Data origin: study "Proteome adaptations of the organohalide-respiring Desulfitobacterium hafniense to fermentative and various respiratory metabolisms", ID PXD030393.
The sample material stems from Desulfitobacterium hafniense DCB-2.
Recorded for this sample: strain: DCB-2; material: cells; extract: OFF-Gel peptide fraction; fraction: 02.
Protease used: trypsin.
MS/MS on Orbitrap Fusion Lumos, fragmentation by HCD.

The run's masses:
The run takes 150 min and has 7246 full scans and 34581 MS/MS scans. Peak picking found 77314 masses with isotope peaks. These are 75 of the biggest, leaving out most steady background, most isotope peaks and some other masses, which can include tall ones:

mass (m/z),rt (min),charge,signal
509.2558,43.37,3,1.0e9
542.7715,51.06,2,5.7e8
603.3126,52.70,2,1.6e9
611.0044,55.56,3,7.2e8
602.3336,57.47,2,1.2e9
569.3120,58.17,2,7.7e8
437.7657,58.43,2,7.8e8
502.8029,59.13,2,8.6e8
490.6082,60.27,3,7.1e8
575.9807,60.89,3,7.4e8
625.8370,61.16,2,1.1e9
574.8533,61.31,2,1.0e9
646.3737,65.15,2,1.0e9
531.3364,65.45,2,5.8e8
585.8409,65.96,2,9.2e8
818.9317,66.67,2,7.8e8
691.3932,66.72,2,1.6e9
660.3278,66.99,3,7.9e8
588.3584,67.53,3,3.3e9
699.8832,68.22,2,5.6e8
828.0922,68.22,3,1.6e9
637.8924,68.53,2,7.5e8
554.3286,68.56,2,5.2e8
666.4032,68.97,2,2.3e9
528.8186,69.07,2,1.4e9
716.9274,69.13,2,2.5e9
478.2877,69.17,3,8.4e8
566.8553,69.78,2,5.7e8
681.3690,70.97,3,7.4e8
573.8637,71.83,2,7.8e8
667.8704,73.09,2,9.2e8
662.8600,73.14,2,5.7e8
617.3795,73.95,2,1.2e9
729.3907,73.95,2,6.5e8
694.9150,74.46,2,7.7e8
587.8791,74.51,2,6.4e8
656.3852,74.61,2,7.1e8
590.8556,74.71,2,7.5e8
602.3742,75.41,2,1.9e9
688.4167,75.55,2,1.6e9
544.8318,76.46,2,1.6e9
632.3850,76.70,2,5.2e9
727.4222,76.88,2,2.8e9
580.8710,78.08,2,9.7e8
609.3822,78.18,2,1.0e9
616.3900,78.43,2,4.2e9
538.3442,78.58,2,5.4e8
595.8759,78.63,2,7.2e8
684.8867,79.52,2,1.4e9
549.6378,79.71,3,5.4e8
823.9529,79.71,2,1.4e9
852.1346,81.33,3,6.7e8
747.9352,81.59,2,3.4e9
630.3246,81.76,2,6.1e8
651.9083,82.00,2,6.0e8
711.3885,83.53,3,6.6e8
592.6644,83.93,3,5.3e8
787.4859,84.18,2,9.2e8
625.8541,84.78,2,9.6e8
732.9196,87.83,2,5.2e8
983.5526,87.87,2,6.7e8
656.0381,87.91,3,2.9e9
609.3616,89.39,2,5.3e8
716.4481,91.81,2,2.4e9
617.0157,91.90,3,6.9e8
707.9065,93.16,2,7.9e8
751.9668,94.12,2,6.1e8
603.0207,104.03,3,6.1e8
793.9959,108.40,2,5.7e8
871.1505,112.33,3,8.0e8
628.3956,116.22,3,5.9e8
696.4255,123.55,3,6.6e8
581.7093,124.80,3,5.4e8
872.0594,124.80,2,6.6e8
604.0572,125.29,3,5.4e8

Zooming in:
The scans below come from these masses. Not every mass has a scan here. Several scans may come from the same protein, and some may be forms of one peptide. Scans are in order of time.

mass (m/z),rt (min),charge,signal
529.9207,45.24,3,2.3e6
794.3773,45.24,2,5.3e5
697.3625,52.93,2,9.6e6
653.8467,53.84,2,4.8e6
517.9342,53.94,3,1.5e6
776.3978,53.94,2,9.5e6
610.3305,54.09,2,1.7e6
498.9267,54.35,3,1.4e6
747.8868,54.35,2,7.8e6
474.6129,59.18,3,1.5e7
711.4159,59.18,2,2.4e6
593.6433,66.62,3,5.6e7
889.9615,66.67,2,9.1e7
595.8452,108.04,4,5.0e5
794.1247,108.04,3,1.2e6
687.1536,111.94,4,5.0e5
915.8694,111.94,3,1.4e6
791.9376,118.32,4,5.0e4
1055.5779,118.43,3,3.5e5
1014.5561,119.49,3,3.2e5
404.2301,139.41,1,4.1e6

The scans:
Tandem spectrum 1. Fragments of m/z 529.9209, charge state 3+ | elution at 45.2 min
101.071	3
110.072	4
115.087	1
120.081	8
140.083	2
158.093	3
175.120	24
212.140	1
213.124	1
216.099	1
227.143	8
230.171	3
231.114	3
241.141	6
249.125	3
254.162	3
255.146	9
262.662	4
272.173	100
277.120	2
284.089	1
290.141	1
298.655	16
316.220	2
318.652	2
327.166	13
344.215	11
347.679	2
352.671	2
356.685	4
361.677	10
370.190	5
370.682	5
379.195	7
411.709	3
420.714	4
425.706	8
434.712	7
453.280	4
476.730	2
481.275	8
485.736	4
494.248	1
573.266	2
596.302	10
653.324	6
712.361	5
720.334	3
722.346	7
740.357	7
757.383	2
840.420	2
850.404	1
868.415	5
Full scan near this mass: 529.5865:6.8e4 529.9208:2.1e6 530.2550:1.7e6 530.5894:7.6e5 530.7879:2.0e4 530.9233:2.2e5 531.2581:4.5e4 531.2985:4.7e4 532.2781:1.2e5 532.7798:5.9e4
Fragment assignments: 175.120 y1 +R, 272.173 y2 +P, 573.266 y5 +EGD, 720.334 y6 +F, 344.215 b1 +(+229.16)-N, 481.275 b2 +H, 241.141 b2 2+, 596.302 b3 +D, 298.655 b3 2+, 653.324 b4 +G, 327.166 b4 2+, 740.357 b5 +S, 370.682 b5 2+, 868.415 b6 +Q, 434.712 b6 2+, 158.093 y1-NH3, 254.162 y2-H2O, 255.146 y2-NH3, 290.141 b3-NH3 2+, 318.652 b4-NH3 2+, 722.346 b5-H2O, 361.677 b5-H2O 2+, 850.404 b6-H2O, 425.706 b6-H2O 2+, 316.220 a1, 453.280 a2, 712.361 a5, 840.420 a6, 216.099 internal-SQ, 249.125 internal-FE-CO, 277.120 internal-FE, 101.071 immonium Q, 110.072 immonium H, 120.081 immonium F, 230.171 cleaved tag
Likeliest peptide: (+229.16)-NHDGSQFEGDPR, probability 99%
Source protein: Glutamine synthetase (Dhaf_0994, B8FYG7)

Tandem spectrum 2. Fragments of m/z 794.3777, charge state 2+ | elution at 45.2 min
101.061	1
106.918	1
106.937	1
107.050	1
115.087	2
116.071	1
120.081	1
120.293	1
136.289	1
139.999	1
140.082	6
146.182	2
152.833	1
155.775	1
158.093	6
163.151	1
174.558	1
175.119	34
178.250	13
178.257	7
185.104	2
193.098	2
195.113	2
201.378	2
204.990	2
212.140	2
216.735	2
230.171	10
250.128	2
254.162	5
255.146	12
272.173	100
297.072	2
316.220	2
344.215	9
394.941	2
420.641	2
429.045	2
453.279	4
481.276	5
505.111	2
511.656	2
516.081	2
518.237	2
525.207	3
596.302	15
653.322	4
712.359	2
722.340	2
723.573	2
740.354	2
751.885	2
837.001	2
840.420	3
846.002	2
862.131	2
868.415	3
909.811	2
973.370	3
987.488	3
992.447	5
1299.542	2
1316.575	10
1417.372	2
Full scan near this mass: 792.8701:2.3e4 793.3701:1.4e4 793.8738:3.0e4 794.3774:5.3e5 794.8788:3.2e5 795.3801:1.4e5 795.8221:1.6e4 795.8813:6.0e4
The same neutral mass as scan 1, at another charge and at about the same time. The peaks in common include scan 1's b1, b2, b3, b4, b5, b6, y1 and y2.
Fragment assignments: 175.119 y1 +R, 272.173 y2 +P, 992.447 y9, 344.215 b1 +(+229.16)-N, 481.276 b2 +H, 596.302 b3 +D, 653.322 b4 +G, 740.354 b5 +S, 868.415 b6 +Q, 1316.575 b10, 158.093 y1-NH3, 254.162 y2-H2O, 255.146 y2-NH3, 722.340 b5-H2O, 1299.542 b10-NH3, 316.220 a1, 453.279 a2, 712.359 a5, 840.420 a6, 120.081 immonium F, 230.171 cleaved tag
Likeliest peptide: (+229.16)-NHDGSQFEGDPR, probability 99%
Source protein: Glutamine synthetase (Dhaf_0994, B8FYG7)

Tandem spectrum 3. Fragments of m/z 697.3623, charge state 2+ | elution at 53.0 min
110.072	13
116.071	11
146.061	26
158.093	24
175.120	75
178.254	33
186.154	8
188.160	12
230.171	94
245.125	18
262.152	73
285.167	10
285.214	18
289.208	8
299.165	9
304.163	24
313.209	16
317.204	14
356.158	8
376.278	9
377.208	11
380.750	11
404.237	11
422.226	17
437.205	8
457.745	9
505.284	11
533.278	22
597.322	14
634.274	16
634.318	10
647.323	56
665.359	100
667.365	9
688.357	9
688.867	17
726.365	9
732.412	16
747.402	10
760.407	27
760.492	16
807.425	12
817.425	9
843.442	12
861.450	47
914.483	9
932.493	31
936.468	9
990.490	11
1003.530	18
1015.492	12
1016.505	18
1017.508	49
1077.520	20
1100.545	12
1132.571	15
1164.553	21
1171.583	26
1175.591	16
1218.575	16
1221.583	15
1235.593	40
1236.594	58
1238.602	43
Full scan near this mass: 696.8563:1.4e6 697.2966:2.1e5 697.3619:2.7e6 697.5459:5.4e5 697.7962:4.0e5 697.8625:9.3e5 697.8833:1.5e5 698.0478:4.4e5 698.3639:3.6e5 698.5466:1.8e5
Fragment assignments: 175.120 y1 +R, 262.152 y2 +S, 634.318 y6, 747.402 y7 +L, 990.490 y9 +EN, 1077.520 y10 +S, 317.204 b1 +(+229.16)-S, 404.237 b2 +S, 533.278 b3 +E, 647.323 b4 +N, 760.407 b5 +L, 861.450 b6 +T, 932.493 b7 +A, 1003.530 b8 +A, 1132.571 b9 +E, 158.093 y1-NH3, 245.125 y2-NH3, 422.226 y8-H2O 2+, 843.442 b6-H2O, 914.483 b7-H2O, 289.208 a1, 505.284 a3, 732.412 a5, 688.357 p-H2O 2+, 230.171 cleaved tag
Likeliest peptide: (+229.16)-SSENLTAAESR, probability 99%
Source protein: Flagellin (Dhaf_4189, B8FTV4)

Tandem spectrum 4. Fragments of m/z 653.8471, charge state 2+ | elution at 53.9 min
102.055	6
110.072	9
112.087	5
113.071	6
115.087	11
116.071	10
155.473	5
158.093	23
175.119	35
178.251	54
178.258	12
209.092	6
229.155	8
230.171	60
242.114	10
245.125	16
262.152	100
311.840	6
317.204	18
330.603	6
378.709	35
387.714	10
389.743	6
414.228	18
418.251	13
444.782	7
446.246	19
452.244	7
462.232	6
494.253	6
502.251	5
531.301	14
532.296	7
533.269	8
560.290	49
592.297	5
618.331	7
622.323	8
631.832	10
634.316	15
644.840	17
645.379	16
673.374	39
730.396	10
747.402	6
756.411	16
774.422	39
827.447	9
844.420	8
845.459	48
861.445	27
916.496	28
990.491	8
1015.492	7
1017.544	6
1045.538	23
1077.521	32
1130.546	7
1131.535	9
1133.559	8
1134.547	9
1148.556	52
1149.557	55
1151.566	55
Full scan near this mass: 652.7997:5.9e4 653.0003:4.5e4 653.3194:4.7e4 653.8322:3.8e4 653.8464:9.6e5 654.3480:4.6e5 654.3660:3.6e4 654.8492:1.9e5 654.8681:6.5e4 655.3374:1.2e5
Compared with scan 3, the neutral mass is about 87.03 Da lighter. The peaks in common include scan 3's b1, y1, y2, y6, y7 and y9. Moved by the same mass: that scan's b3 to 446.246 (b2 here), b4 to 560.290 (b3 here), b5 to 673.374 (b4 here), b6 to 774.422 (b5 here), b7 to 845.459 (b6 here).
Fragment assignments: 175.119 y1 +R, 262.152 y2 +S, 462.232 y4 +AE, 533.269 y5 +A, 634.316 y6 +T, 747.402 y7 +L, 861.445 y8 +N, 990.491 y9 +E, 317.204 b1 +(+229.16)-S, 446.246 b2 +E, 560.290 b3 +N, 673.374 b4 +L, 774.422 b5 +T, 845.459 b6 +A, 916.496 b7 +A, 1045.538 b8 +E, 158.093 y1-NH3, 245.125 y2-NH3, 844.420 y8-NH3, 756.411 b5-H2O, 827.447 b6-H2O, 418.251 a2, 532.296 a3, 645.379 a4, 1017.544 a8, 644.840 p-H2O 2+, 102.055 immonium E, 112.087 immonium R-NH3, 230.171 cleaved tag
Likeliest peptide: (+229.16)-SENLTAAESR, probability 99%
Source protein: Flagellin (Dhaf_4189, B8FTV4)

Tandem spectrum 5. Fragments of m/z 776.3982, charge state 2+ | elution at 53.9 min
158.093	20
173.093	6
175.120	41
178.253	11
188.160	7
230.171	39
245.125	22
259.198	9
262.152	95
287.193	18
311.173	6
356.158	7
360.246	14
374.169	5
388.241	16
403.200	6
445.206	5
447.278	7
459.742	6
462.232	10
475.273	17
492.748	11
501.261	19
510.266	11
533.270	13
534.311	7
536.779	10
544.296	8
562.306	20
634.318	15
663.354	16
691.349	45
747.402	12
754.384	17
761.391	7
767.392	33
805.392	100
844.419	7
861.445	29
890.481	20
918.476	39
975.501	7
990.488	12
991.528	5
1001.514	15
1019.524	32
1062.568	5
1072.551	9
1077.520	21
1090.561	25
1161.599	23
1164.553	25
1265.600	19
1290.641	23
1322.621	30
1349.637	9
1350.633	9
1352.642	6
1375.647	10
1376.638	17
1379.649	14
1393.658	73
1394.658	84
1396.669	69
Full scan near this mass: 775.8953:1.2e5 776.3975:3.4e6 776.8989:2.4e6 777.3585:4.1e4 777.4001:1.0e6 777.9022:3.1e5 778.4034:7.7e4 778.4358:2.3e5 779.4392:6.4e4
Relative to scan 3, this peptide measures about 158.07 Da heavier. The peaks in common include scan 3's y1, y2, y6, y7, y9 and y10. Moved by the same mass: scan 3's b1 to 475.273 (b3 here), b2 to 562.306 (b4 here), b3 to 691.349 (b5 here), b4 to 805.392 (b6 here), b5 to 918.476 (b7 here).
Fragment assignments: 175.120 y1 +R, 262.152 y2 +S, 462.232 y4 +AE, 533.270 y5 +A, 634.318 y6 +T, 747.402 y7 +L, 861.445 y8 +N, 990.488 y9 +E, 1077.520 y10 +S, 1164.553 y11 +S, 1265.600 y12 +T, 287.193 b1 +(+229.16)-G, 388.241 b2 +T, 475.273 b3 +S, 562.306 b4 +S, 691.349 b5 +E, 805.392 b6 +N, 918.476 b7 +L, 1019.524 b8 +T, 1090.561 b9 +A, 1161.599 b10 +A, 1290.641 b11 +E, 158.093 y1-NH3, 245.125 y2-NH3, 374.169 y3-NH3, 445.206 y4-NH3, 844.419 y8-NH3, 544.296 b4-H2O, 1001.514 b8-H2O, 1072.551 b9-H2O, 259.198 a1, 360.246 a2, 447.278 a3, 534.311 a4, 663.354 a5, 890.481 a7, 991.528 a8, 1062.568 a9, 767.392 p-H2O 2+, 173.093 internal-TA, 230.171 cleaved tag
Likeliest peptide: (+229.16)-GTSSENLTAAESR, probability 99%
Source protein: Flagellin (Dhaf_4189, B8FTV4)

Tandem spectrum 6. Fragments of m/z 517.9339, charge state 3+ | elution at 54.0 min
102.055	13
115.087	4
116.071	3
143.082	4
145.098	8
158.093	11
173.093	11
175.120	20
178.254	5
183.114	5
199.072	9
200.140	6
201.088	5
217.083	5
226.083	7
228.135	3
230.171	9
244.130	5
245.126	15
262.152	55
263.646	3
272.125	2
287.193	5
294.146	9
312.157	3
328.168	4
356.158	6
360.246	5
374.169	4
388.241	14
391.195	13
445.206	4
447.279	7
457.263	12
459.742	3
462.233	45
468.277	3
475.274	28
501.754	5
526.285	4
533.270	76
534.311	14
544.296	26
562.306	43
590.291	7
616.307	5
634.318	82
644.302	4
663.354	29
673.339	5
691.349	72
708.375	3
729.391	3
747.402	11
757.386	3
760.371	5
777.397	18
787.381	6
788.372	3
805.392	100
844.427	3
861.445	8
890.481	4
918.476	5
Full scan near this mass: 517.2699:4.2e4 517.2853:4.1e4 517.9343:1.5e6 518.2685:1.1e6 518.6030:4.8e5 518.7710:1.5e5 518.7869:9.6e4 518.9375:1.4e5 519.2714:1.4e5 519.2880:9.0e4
The same neutral mass as scan 5, in a different charge state and at about the same time. The peaks in common include that scan's b7, y1, y2, y4, y5, y6, y7 and y8.
Fragment assignments: 175.120 y1 +R, 262.152 y2 +S, 391.195 y3 +E, 462.233 y4 +A, 533.270 y5 +A, 634.318 y6 +T, 747.402 y7 +L, 861.445 y8 +N, 287.193 b1 +(+229.16)-G, 388.241 b2 +T, 475.274 b3 +S, 562.306 b4 +S, 691.349 b5 +E, 805.392 b6 +N, 918.476 b7 +L, 158.093 y1-NH3, 245.126 y2-NH3, 374.169 y3-NH3, 445.206 y4-NH3, 616.307 y6-H2O, 729.391 y7-H2O, 844.427 y8-NH3, 457.263 b3-H2O, 544.296 b4-H2O, 673.339 b5-H2O, 787.381 b6-H2O, 788.372 b6-NH3, 360.246 a2, 447.279 a3, 534.311 a4, 663.354 a5, 777.397 a6, 890.481 a7, 115.087 internal-AA-CO, 143.082 internal-AA, 145.098 internal-TA-CO, 173.093 internal-TA, 199.072 internal-SE-H2O, 200.140 internal-NL-CO, 201.088 internal-AE, 217.083 internal-SE, 228.135 internal-NL, 244.130 internal-TAA, 272.125 internal-AAE, 102.055 immonium E, 230.171 cleaved tag
Likeliest peptide: (+229.16)-GTSSENLTAAESR, probability 99%
Source protein: Flagellin (Dhaf_4189, B8FTV4)

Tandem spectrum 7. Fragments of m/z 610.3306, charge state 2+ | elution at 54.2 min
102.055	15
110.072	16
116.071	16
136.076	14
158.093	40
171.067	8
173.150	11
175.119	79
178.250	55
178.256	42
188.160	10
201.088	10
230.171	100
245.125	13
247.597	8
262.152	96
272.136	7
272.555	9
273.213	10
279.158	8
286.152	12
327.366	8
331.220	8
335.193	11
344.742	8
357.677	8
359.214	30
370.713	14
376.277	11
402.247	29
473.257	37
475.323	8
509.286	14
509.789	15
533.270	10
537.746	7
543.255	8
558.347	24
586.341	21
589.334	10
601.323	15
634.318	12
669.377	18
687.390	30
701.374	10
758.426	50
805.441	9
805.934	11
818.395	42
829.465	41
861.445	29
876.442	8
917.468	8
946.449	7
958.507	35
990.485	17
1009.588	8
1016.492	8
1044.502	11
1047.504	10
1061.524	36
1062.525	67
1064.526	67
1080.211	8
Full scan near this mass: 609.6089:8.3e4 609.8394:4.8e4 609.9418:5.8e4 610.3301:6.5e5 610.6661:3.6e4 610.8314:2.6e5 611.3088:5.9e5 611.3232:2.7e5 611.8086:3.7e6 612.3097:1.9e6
Against scan 4, this peptide measures about 87.03 Da lighter. Shared peaks include scan 4's y1, y2, y5, y6 and y8. Moved by the same mass: that scan's b2 to 359.214 (b1 here), b3 to 473.257 (b2 here), b4 to 586.341 (b3 here), b5 to 687.390 (b4 here), b6 to 758.426 (b5 here).
Fragment assignments: 175.119 y1 +R, 262.152 y2 +S, 533.270 y5 +AAE, 634.318 y6 +T, 861.445 y8 +NL, 359.214 b1 +(+229.16)-E, 473.257 b2 +N, 586.341 b3 +L, 687.390 b4 +T, 758.426 b5 +A, 829.465 b6 +A, 958.507 b7 +E, 158.093 y1-NH3, 245.125 y2-NH3, 669.377 b4-H2O, 331.220 a1, 558.347 a3, 601.323 p-H2O 2+, 201.088 internal-AE, 102.055 immonium E, 230.171 cleaved tag
Likeliest peptide: (+229.16)-ENLTAAESR, probability 99%
Source protein: Flagellin (Dhaf_4189, B8FTV4)

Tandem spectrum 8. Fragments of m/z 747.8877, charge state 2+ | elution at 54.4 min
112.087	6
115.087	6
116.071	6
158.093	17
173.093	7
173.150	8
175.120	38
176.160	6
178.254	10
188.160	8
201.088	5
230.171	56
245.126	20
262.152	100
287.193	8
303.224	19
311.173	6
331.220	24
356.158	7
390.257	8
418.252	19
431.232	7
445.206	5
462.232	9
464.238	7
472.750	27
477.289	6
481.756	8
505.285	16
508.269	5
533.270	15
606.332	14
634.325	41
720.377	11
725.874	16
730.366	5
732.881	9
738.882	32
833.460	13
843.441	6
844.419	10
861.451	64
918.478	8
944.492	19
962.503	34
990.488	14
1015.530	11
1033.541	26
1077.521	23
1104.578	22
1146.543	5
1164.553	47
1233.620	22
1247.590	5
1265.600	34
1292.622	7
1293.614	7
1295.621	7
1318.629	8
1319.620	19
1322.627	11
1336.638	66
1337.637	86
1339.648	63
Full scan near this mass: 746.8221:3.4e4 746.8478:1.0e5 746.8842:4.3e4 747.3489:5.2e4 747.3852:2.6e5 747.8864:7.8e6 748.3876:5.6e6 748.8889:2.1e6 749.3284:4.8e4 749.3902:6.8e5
Relative to scan 6, this peptide measures about 57.02 Da lighter. Recurring here: that scan's y1, y2, y4 and y5. Moved by the same mass: scan 6's b2 to 331.220 (b1 here), b3 to 418.252 (b2 here), b4 to 505.285 (b3 here), b5 to 634.325 (b4 here), b7 to 861.451 (b6 here).
Fragment assignments: 175.120 y1 +R, 262.152 y2 +S, 462.232 y4 +AE, 533.270 y5 +A, 990.488 y9, 1077.521 y10 +S, 1164.553 y11 +S, 331.220 b1 +(+229.16)-T, 418.252 b2 +S, 505.285 b3 +S, 634.325 b4 +E, 861.451 b6 +NL, 962.503 b7 +T, 1033.541 b8 +A, 1104.578 b9 +A, 1233.620 b10 +E, 158.093 y1-NH3, 245.126 y2-NH3, 445.206 y4-NH3, 1146.543 y11-H2O, 730.366 b5-H2O, 843.441 b6-H2O, 944.492 b7-H2O, 1015.530 b8-H2O, 303.224 a1, 390.257 a2, 477.289 a3, 606.332 a4, 833.460 a6, 738.882 p-H2O 2+, 173.093 internal-TA, 201.088 internal-AE, 112.087 immonium R-NH3, 230.171 cleaved tag
Likeliest peptide: (+229.16)-TSSENLTAAESR, probability 99%
Source protein: Flagellin (Dhaf_4189, B8FTV4)

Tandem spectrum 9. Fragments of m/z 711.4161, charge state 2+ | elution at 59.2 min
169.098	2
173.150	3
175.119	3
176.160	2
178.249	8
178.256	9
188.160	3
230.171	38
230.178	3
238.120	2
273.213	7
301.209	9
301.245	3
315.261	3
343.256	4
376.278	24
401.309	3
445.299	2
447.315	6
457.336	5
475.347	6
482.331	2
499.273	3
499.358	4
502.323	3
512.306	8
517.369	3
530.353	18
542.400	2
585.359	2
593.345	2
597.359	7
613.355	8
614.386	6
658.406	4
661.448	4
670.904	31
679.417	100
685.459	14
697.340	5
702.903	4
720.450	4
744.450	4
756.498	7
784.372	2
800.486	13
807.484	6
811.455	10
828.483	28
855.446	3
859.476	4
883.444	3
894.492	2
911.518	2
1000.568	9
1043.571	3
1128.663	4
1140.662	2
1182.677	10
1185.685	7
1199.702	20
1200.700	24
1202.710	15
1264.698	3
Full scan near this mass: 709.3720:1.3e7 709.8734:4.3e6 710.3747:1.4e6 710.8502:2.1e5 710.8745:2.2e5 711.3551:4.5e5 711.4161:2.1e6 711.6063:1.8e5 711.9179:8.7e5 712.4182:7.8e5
Fragment assignments: 376.278 y1 +K(+229.16), 447.315 y2 +A, 343.256 b1 +(+229.16)-I, 499.358 b2 +R, 614.386 b3 +D, 828.483 b5 +VD, 530.353 y3-CH4SO, 744.450 y5-CH4SO, 859.476 y6-CH4SO, 482.331 b2-NH3, 597.359 b3-NH3, 811.455 b5-NH3, 911.518 b6-CH4SO, 315.261 a1, 800.486 a5, 679.417 p-CH4SO 2+, 702.903 p-NH3 2+, 230.171 cleaved tag
Likeliest peptide: (+229.16)-IRDVDM(+15.99)AK(+229.16), probability 99%
Source protein: Flagellin (Dhaf_4189, B8FTV4)

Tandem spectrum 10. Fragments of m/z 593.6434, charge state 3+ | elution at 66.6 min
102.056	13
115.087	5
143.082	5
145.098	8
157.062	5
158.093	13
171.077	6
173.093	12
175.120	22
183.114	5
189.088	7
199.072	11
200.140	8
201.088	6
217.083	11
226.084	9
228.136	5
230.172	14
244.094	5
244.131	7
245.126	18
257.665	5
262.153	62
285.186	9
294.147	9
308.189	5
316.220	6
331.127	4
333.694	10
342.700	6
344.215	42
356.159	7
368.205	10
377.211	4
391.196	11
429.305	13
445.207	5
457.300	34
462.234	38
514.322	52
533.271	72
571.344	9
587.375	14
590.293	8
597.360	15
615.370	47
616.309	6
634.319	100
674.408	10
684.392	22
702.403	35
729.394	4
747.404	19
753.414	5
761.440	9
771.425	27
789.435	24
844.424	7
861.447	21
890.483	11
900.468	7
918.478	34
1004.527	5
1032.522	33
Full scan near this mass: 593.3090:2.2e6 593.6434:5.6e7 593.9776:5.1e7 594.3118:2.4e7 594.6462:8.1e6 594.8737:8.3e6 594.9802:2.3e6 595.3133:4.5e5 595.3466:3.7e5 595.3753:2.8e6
Against scan 5, the neutral mass is about 227.13 Da heavier. Recurring here: that scan's y1, y2, y4, y5, y6, y7 and y8. Moved by the same mass: scan 5's b1 to 514.322 (b3 here), b2 to 615.370 (b4 here), b3 to 702.403 (b5 here), b4 to 789.435 (b6 here), b5 to 918.478 (b7 here).
Fragment assignments: 175.120 y1 +R, 262.153 y2 +S, 391.196 y3 +E, 462.234 y4 +A, 533.271 y5 +A, 634.319 y6 +T, 747.404 y7 +L, 861.447 y8 +N, 344.215 b1 +(+229.16)-N, 457.300 b2 +L, 514.322 b3 +G, 615.370 b4 +T, 702.403 b5 +S, 789.435 b6 +S, 918.478 b7 +E, 1032.522 b8 +N, 158.093 y1-NH3, 245.126 y2-NH3, 445.207 y4-NH3, 616.309 y6-H2O, 729.394 y7-H2O, 844.424 y8-NH3, 597.360 b4-H2O, 684.392 b5-H2O, 771.425 b6-H2O, 900.468 b7-H2O, 316.220 a1, 429.305 a2, 587.375 a4, 674.408 a5, 761.440 a6, 890.483 a7, 1004.527 a8, 115.087 internal-AA-CO, 143.082 internal-AA, 145.098 internal-TA-CO, 171.077 internal-TS-H2O, 173.093 internal-TA, 189.088 internal-TS, 199.072 internal-SE-H2O, 200.140 internal-NL-CO, 201.088 internal-AE, 217.083 internal-SE, 226.084 internal-EN-H2O, 228.136 internal-NL, 244.094 internal-EN, 244.131 internal-TAA, 331.127 internal-SEN, 102.056 immonium E, 230.172 cleaved tag
Likeliest peptide: (+229.16)-NLGTSSENLTAAESR, probability 99%
Source protein: Flagellin (Dhaf_4189, B8FTV4)

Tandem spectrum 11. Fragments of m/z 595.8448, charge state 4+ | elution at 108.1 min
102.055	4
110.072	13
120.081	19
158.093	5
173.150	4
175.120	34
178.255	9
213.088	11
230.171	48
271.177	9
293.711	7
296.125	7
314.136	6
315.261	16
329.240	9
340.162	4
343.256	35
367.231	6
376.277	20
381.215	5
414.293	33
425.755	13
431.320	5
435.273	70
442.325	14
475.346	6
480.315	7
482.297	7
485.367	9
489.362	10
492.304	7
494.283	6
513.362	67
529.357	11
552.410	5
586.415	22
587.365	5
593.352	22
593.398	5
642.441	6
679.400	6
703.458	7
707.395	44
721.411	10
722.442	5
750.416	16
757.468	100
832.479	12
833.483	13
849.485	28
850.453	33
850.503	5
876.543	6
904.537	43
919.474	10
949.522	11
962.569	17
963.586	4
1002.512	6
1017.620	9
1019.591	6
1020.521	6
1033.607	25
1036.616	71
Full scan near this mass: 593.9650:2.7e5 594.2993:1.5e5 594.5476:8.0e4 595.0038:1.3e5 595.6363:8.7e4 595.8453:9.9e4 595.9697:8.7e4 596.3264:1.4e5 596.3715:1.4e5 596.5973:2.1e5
Fragment assignments: 376.277 y1 +K(+229.16), 489.362 y2 +L, 586.415 y3 +P, 293.711 y3 2+, 367.231 b1 +(+229.16)-H, 480.315 b2 +I, 593.398 b3 +L, 722.442 b4 +E, 850.503 b5 +Q, 425.755 b5 2+, 963.586 b6 +L, 482.297 b6 2+, 833.483 b5-NH3, 102.055 immonium E, 110.072 immonium H, 230.171 cleaved tag
Likeliest peptide: (+229.16)-HILEQLTSEIQSDAPLK(+229.16), probability 90%
Source protein: DUF3795 domain-containing protein (Dhaf_0012, B8FXX6)
Further peaks fit a co-eluting peptide: (+229.16)-LVSLDFIR, 2+, precursor 596.37. Ions: 175.120 y1, 435.273 y3, 442.325 b2, 529.357 b3, 642.441 b4, 750.416 y6, 757.468 b5, 849.485 y7, 904.537 b6, 1017.620 b7

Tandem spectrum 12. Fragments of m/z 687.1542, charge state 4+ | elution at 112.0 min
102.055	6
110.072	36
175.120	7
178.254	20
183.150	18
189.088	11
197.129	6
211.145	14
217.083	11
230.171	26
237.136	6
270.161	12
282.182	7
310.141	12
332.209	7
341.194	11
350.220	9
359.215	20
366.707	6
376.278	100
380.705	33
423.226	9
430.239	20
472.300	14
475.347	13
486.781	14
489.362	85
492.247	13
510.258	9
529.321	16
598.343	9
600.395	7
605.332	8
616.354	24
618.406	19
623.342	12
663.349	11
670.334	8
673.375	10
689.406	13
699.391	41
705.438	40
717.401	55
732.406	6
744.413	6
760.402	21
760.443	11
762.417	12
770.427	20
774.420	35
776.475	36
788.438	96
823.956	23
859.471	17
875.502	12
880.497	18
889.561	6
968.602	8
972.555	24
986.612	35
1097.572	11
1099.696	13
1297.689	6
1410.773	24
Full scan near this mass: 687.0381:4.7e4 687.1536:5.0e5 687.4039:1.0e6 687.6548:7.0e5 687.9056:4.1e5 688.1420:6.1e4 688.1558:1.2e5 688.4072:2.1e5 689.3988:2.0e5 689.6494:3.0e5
Fragment assignments: 376.278 y1 +K(+229.16), 489.362 y2 +L, 618.406 y3 +E, 705.438 y4 +S, 776.475 y5 +A, 889.561 y6 +I, 986.612 y7 +P, 1099.696 y8 +L, 359.215 b1 +(+229.16)-E, 472.300 b2 +I, 529.321 b3 +G, 616.354 b4 +S, 717.401 b5 +T, 788.438 b6 +A, 1097.572 b9 +PPD, 1297.689 b11 +IS, 1410.773 b12 +L, 774.420 b13 2+ +H, 823.956 b14 2+ +V, 880.497 b15 2+ +L, 600.395 y3-H2O, 968.602 y7-H2O, 598.343 b4-H2O, 699.391 b5-H2O, 770.427 b6-H2O, 689.406 a5, 760.443 a6, 183.150 internal-LP-CO, 189.088 internal-ST, 211.145 internal-LP, 217.083 internal-SE, 237.136 internal-HV, 282.182 internal-PIA, 310.141 internal-PPD, 350.220 internal-LHV, 423.226 internal-PPDI, 510.258 internal-PPDIS, 623.342 internal-PPDISL, 663.349 internal-PDISLH, 102.055 immonium E, 110.072 immonium H, 230.171 cleaved tag
Likeliest peptide: (+229.16)-EIGSTAPPDISLHVLPIASELK(+229.16), probability 99%
Source protein: Serine-type D-Ala-D-Ala carboxypeptidase (Dhaf_1647, B8FPG8)

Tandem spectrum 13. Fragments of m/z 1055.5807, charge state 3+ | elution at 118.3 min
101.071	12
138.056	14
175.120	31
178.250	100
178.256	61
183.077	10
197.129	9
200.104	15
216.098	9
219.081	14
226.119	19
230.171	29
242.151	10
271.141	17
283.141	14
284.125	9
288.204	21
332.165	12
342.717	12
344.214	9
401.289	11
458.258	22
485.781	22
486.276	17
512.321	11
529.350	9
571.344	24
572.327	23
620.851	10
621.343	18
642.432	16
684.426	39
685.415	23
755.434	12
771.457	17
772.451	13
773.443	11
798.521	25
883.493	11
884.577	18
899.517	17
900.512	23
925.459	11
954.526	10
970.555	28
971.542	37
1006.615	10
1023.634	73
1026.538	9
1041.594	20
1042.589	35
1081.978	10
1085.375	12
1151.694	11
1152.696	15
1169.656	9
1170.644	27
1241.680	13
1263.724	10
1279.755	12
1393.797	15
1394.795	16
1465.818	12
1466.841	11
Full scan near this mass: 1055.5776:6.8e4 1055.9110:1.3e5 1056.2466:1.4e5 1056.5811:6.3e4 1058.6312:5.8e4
Fragment assignments: 175.120 y1 +R, 288.204 y2 +L, 401.289 y3 +L, 529.350 y4 +Q, 642.432 y5 +L, 798.521 y7 +GV, 1023.634 y9 +PQ, 512.321 y9 2+, 1151.694 y10 +Q, 1279.755 y11 +Q, 1393.797 y12 +N, 344.214 b1 +(+229.16)-N, 458.258 b2 +N, 571.344 b3 +I, 684.426 b4 +L, 771.457 b5 +S, 899.517 b6 +Q, 970.555 b7 +A, 1041.594 b8 +A, 1170.644 b9 +Q(+0.98), 1241.680 b10 +A, 1006.615 y9-NH3, 271.141 internal-QAA, 283.141 internal-PQG, 332.165 internal-AM(+15.99)L, 101.071 immonium Q, 230.171 cleaved tag, 1152.696 y10 M+1, 1394.795 y12 M+1
Likeliest peptide: (+229.16)-NNILSQAAQ(+0.98)AM(+15.99)LAQANQQPQGVLQLLR, probability 45%; else (+229.16)-NNILSQAAQAM(+15.99)LAQAN(+0.98)QQPQGVLQLLR, probability 20%; else (+229.16)-NNILSQAAQAM(+15.99)LAQANQQPQGVLQLLR isolated at M+1, probability 10%; else (+229.16)-NNILSQ(+0.98)AAQAM(+15.99)LAQANQQPQGVLQLLR, probability 10%
Source protein: Flagellin (Dhaf_4189, B8FTV4)

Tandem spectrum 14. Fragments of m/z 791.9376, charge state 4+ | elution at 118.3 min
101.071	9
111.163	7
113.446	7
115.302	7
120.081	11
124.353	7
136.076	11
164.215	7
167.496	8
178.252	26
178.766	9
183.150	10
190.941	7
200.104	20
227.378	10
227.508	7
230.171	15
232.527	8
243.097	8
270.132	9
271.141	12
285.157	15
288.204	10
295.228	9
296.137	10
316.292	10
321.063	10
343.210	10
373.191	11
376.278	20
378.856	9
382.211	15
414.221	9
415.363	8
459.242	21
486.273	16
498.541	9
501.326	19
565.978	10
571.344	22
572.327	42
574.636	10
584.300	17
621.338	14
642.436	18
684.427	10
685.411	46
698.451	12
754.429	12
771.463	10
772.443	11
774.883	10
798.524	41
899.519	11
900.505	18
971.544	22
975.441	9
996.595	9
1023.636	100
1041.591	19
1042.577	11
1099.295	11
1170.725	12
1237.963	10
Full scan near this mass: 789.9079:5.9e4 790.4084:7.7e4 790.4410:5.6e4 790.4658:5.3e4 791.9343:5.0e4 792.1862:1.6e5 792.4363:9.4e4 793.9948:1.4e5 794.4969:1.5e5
Fragment assignments: 288.204 y2 +LR, 642.436 y5 +LQL, 798.524 y7 +GV, 1023.636 y9 +PQ, 459.242 b2 +(+229.16)-N(+0.98)N, 572.327 b3 +I, 685.411 b4 +L, 772.443 b5 +S, 900.505 b6 +Q, 971.544 b7 +A, 1042.577 b8 +A, 754.429 b5-H2O, 271.141 internal-QAA, 285.157 internal-QGV, 382.211 internal-PQGV, 101.071 immonium Q, 230.171 cleaved tag
Likeliest peptide: (+229.16)-N(+0.98)NILSQAAQAM(+15.99)LAQANQQPQGVLQLLR, probability 50%; else (+229.16)-NN(+0.98)ILSQAAQAM(+15.99)LAQANQQPQGVLQLLR, probability 35%
Too few site-determining ions to place the modification firmly.
Source protein: Flagellin (Dhaf_4189, B8FTV4)

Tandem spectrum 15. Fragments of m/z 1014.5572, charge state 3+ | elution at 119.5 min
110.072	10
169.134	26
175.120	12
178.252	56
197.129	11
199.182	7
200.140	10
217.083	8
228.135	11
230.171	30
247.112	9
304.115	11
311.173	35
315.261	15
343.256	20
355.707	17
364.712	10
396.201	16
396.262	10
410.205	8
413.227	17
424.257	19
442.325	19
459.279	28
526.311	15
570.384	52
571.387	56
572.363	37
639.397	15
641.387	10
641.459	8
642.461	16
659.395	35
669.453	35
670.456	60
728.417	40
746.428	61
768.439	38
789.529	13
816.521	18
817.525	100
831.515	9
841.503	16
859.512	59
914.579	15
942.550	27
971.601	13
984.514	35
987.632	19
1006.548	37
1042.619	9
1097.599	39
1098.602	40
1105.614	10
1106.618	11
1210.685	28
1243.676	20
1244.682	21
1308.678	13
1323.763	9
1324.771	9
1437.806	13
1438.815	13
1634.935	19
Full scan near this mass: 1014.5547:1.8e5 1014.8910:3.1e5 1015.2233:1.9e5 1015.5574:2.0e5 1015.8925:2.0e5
Fragment assignments: 175.120 y1 +R, 413.227 y3 +HT, 526.311 y4 +I, 639.397 y5 +I, 768.439 y6 +E, 984.514 y8 +TD, 1097.599 y9 +L, 1210.685 y10 +I, 1323.763 y11 +L, 1437.806 y12 +N, 459.279 b3 +(+229.16)-GTA, 572.363 b4 +L, 659.395 b5 +S, 746.428 b6 +S, 859.512 b7 +L, 1006.548 b8 +M(+15.99), 1105.614 b9 +V, 396.201 y3-NH3, 641.387 b5-H2O, 728.417 b6-H2O, 841.503 b7-H2O, 942.550 b8-CH4SO, 1243.676 b11-CH4SO, 831.515 a7, 304.115 internal-SDT, 311.173 internal-PVN, 424.257 internal-PVNL, 110.072 immonium H, 230.171 cleaved tag, 1098.602 y9 M+1, 1106.618 b9 M+1, 1244.682 b11-CH4SO M+1, 1324.771 y11 M+1, 1438.815 y12 M+1
Likeliest peptide: (+229.16)-GTALSSLM(+15.99)VSDTPVNLILTDEIIHTR, probability 99%
Source protein: Serine-type D-Ala-D-Ala carboxypeptidase (Dhaf_1647, B8FPG8)

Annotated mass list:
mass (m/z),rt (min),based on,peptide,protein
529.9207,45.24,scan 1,(+229.16)-NHDGSQFEGDPR,Glutamine synthetase (B8FYG7)
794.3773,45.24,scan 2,(+229.16)-NHDGSQFEGDPR,Glutamine synthetase (B8FYG7)
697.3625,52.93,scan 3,(+229.16)-SSENLTAAESR,Flagellin (B8FTV4)
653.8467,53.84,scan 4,(+229.16)-SENLTAAESR,Flagellin (B8FTV4)
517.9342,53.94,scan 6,(+229.16)-GTSSENLTAAESR,Flagellin (B8FTV4)
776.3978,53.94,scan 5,(+229.16)-GTSSENLTAAESR,Flagellin (B8FTV4)
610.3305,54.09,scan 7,(+229.16)-ENLTAAESR,Flagellin (B8FTV4)
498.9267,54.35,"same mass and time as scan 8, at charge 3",(+229.16)-TSSENLTAAESR,Flagellin (B8FTV4)
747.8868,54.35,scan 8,(+229.16)-TSSENLTAAESR,Flagellin (B8FTV4)
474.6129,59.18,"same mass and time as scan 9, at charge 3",(+229.16)-IRDVDM(+15.99)AK(+229.16),Flagellin (B8FTV4)
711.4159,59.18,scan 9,(+229.16)-IRDVDM(+15.99)AK(+229.16),Flagellin (B8FTV4)
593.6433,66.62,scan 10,(+229.16)-NLGTSSENLTAAESR,Flagellin (B8FTV4)
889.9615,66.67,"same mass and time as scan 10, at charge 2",(+229.16)-NLGTSSENLTAAESR,Flagellin (B8FTV4)
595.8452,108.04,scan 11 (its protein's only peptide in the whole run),(+229.16)-HILEQLTSEIQSDAPLK(+229.16),DUF3795 domain-containing protein (B8FXX6) (rests on one peptide)
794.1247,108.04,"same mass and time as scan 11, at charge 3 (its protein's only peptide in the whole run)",(+229.16)-HILEQLTSEIQSDAPLK(+229.16),DUF3795 domain-containing protein (B8FXX6) (rests on one peptide)
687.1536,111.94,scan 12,(+229.16)-EIGSTAPPDISLHVLPIASELK(+229.16),Serine-type D-Ala-D-Ala carboxypeptidase (B8FPG8)
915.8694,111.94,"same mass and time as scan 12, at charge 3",(+229.16)-EIGSTAPPDISLHVLPIASELK(+229.16),Serine-type D-Ala-D-Ala carboxypeptidase (B8FPG8)
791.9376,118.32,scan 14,(+229.16)-N(+0.98)NILSQAAQAM(+15.99)LAQANQQPQGVLQLLR (site uncertain),Flagellin (B8FTV4)
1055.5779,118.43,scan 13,(+229.16)-NNILSQAAQ(+0.98)AM(+15.99)LAQANQQPQGVLQLLR (modification uncertain),Flagellin (B8FTV4)
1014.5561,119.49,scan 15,(+229.16)-GTALSSLM(+15.99)VSDTPVNLILTDEIIHTR,Serine-type D-Ala-D-Ala carboxypeptidase (B8FPG8)
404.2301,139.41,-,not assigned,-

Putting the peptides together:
- Scans 3, 4, 5, 6, 7, 8, 9, 10, 13 and 14: 8 peptides of Flagellin (Dhaf_4189, B8FTV4). These scans cover residues 329-351 and 359-385 of its 385 residues.
- Scans 12 and 15: 2 peptides of Serine-type D-Ala-D-Ala carboxypeptidase (Dhaf_1647, B8FPG8). These scans cover residues 286-333 of its 423 residues.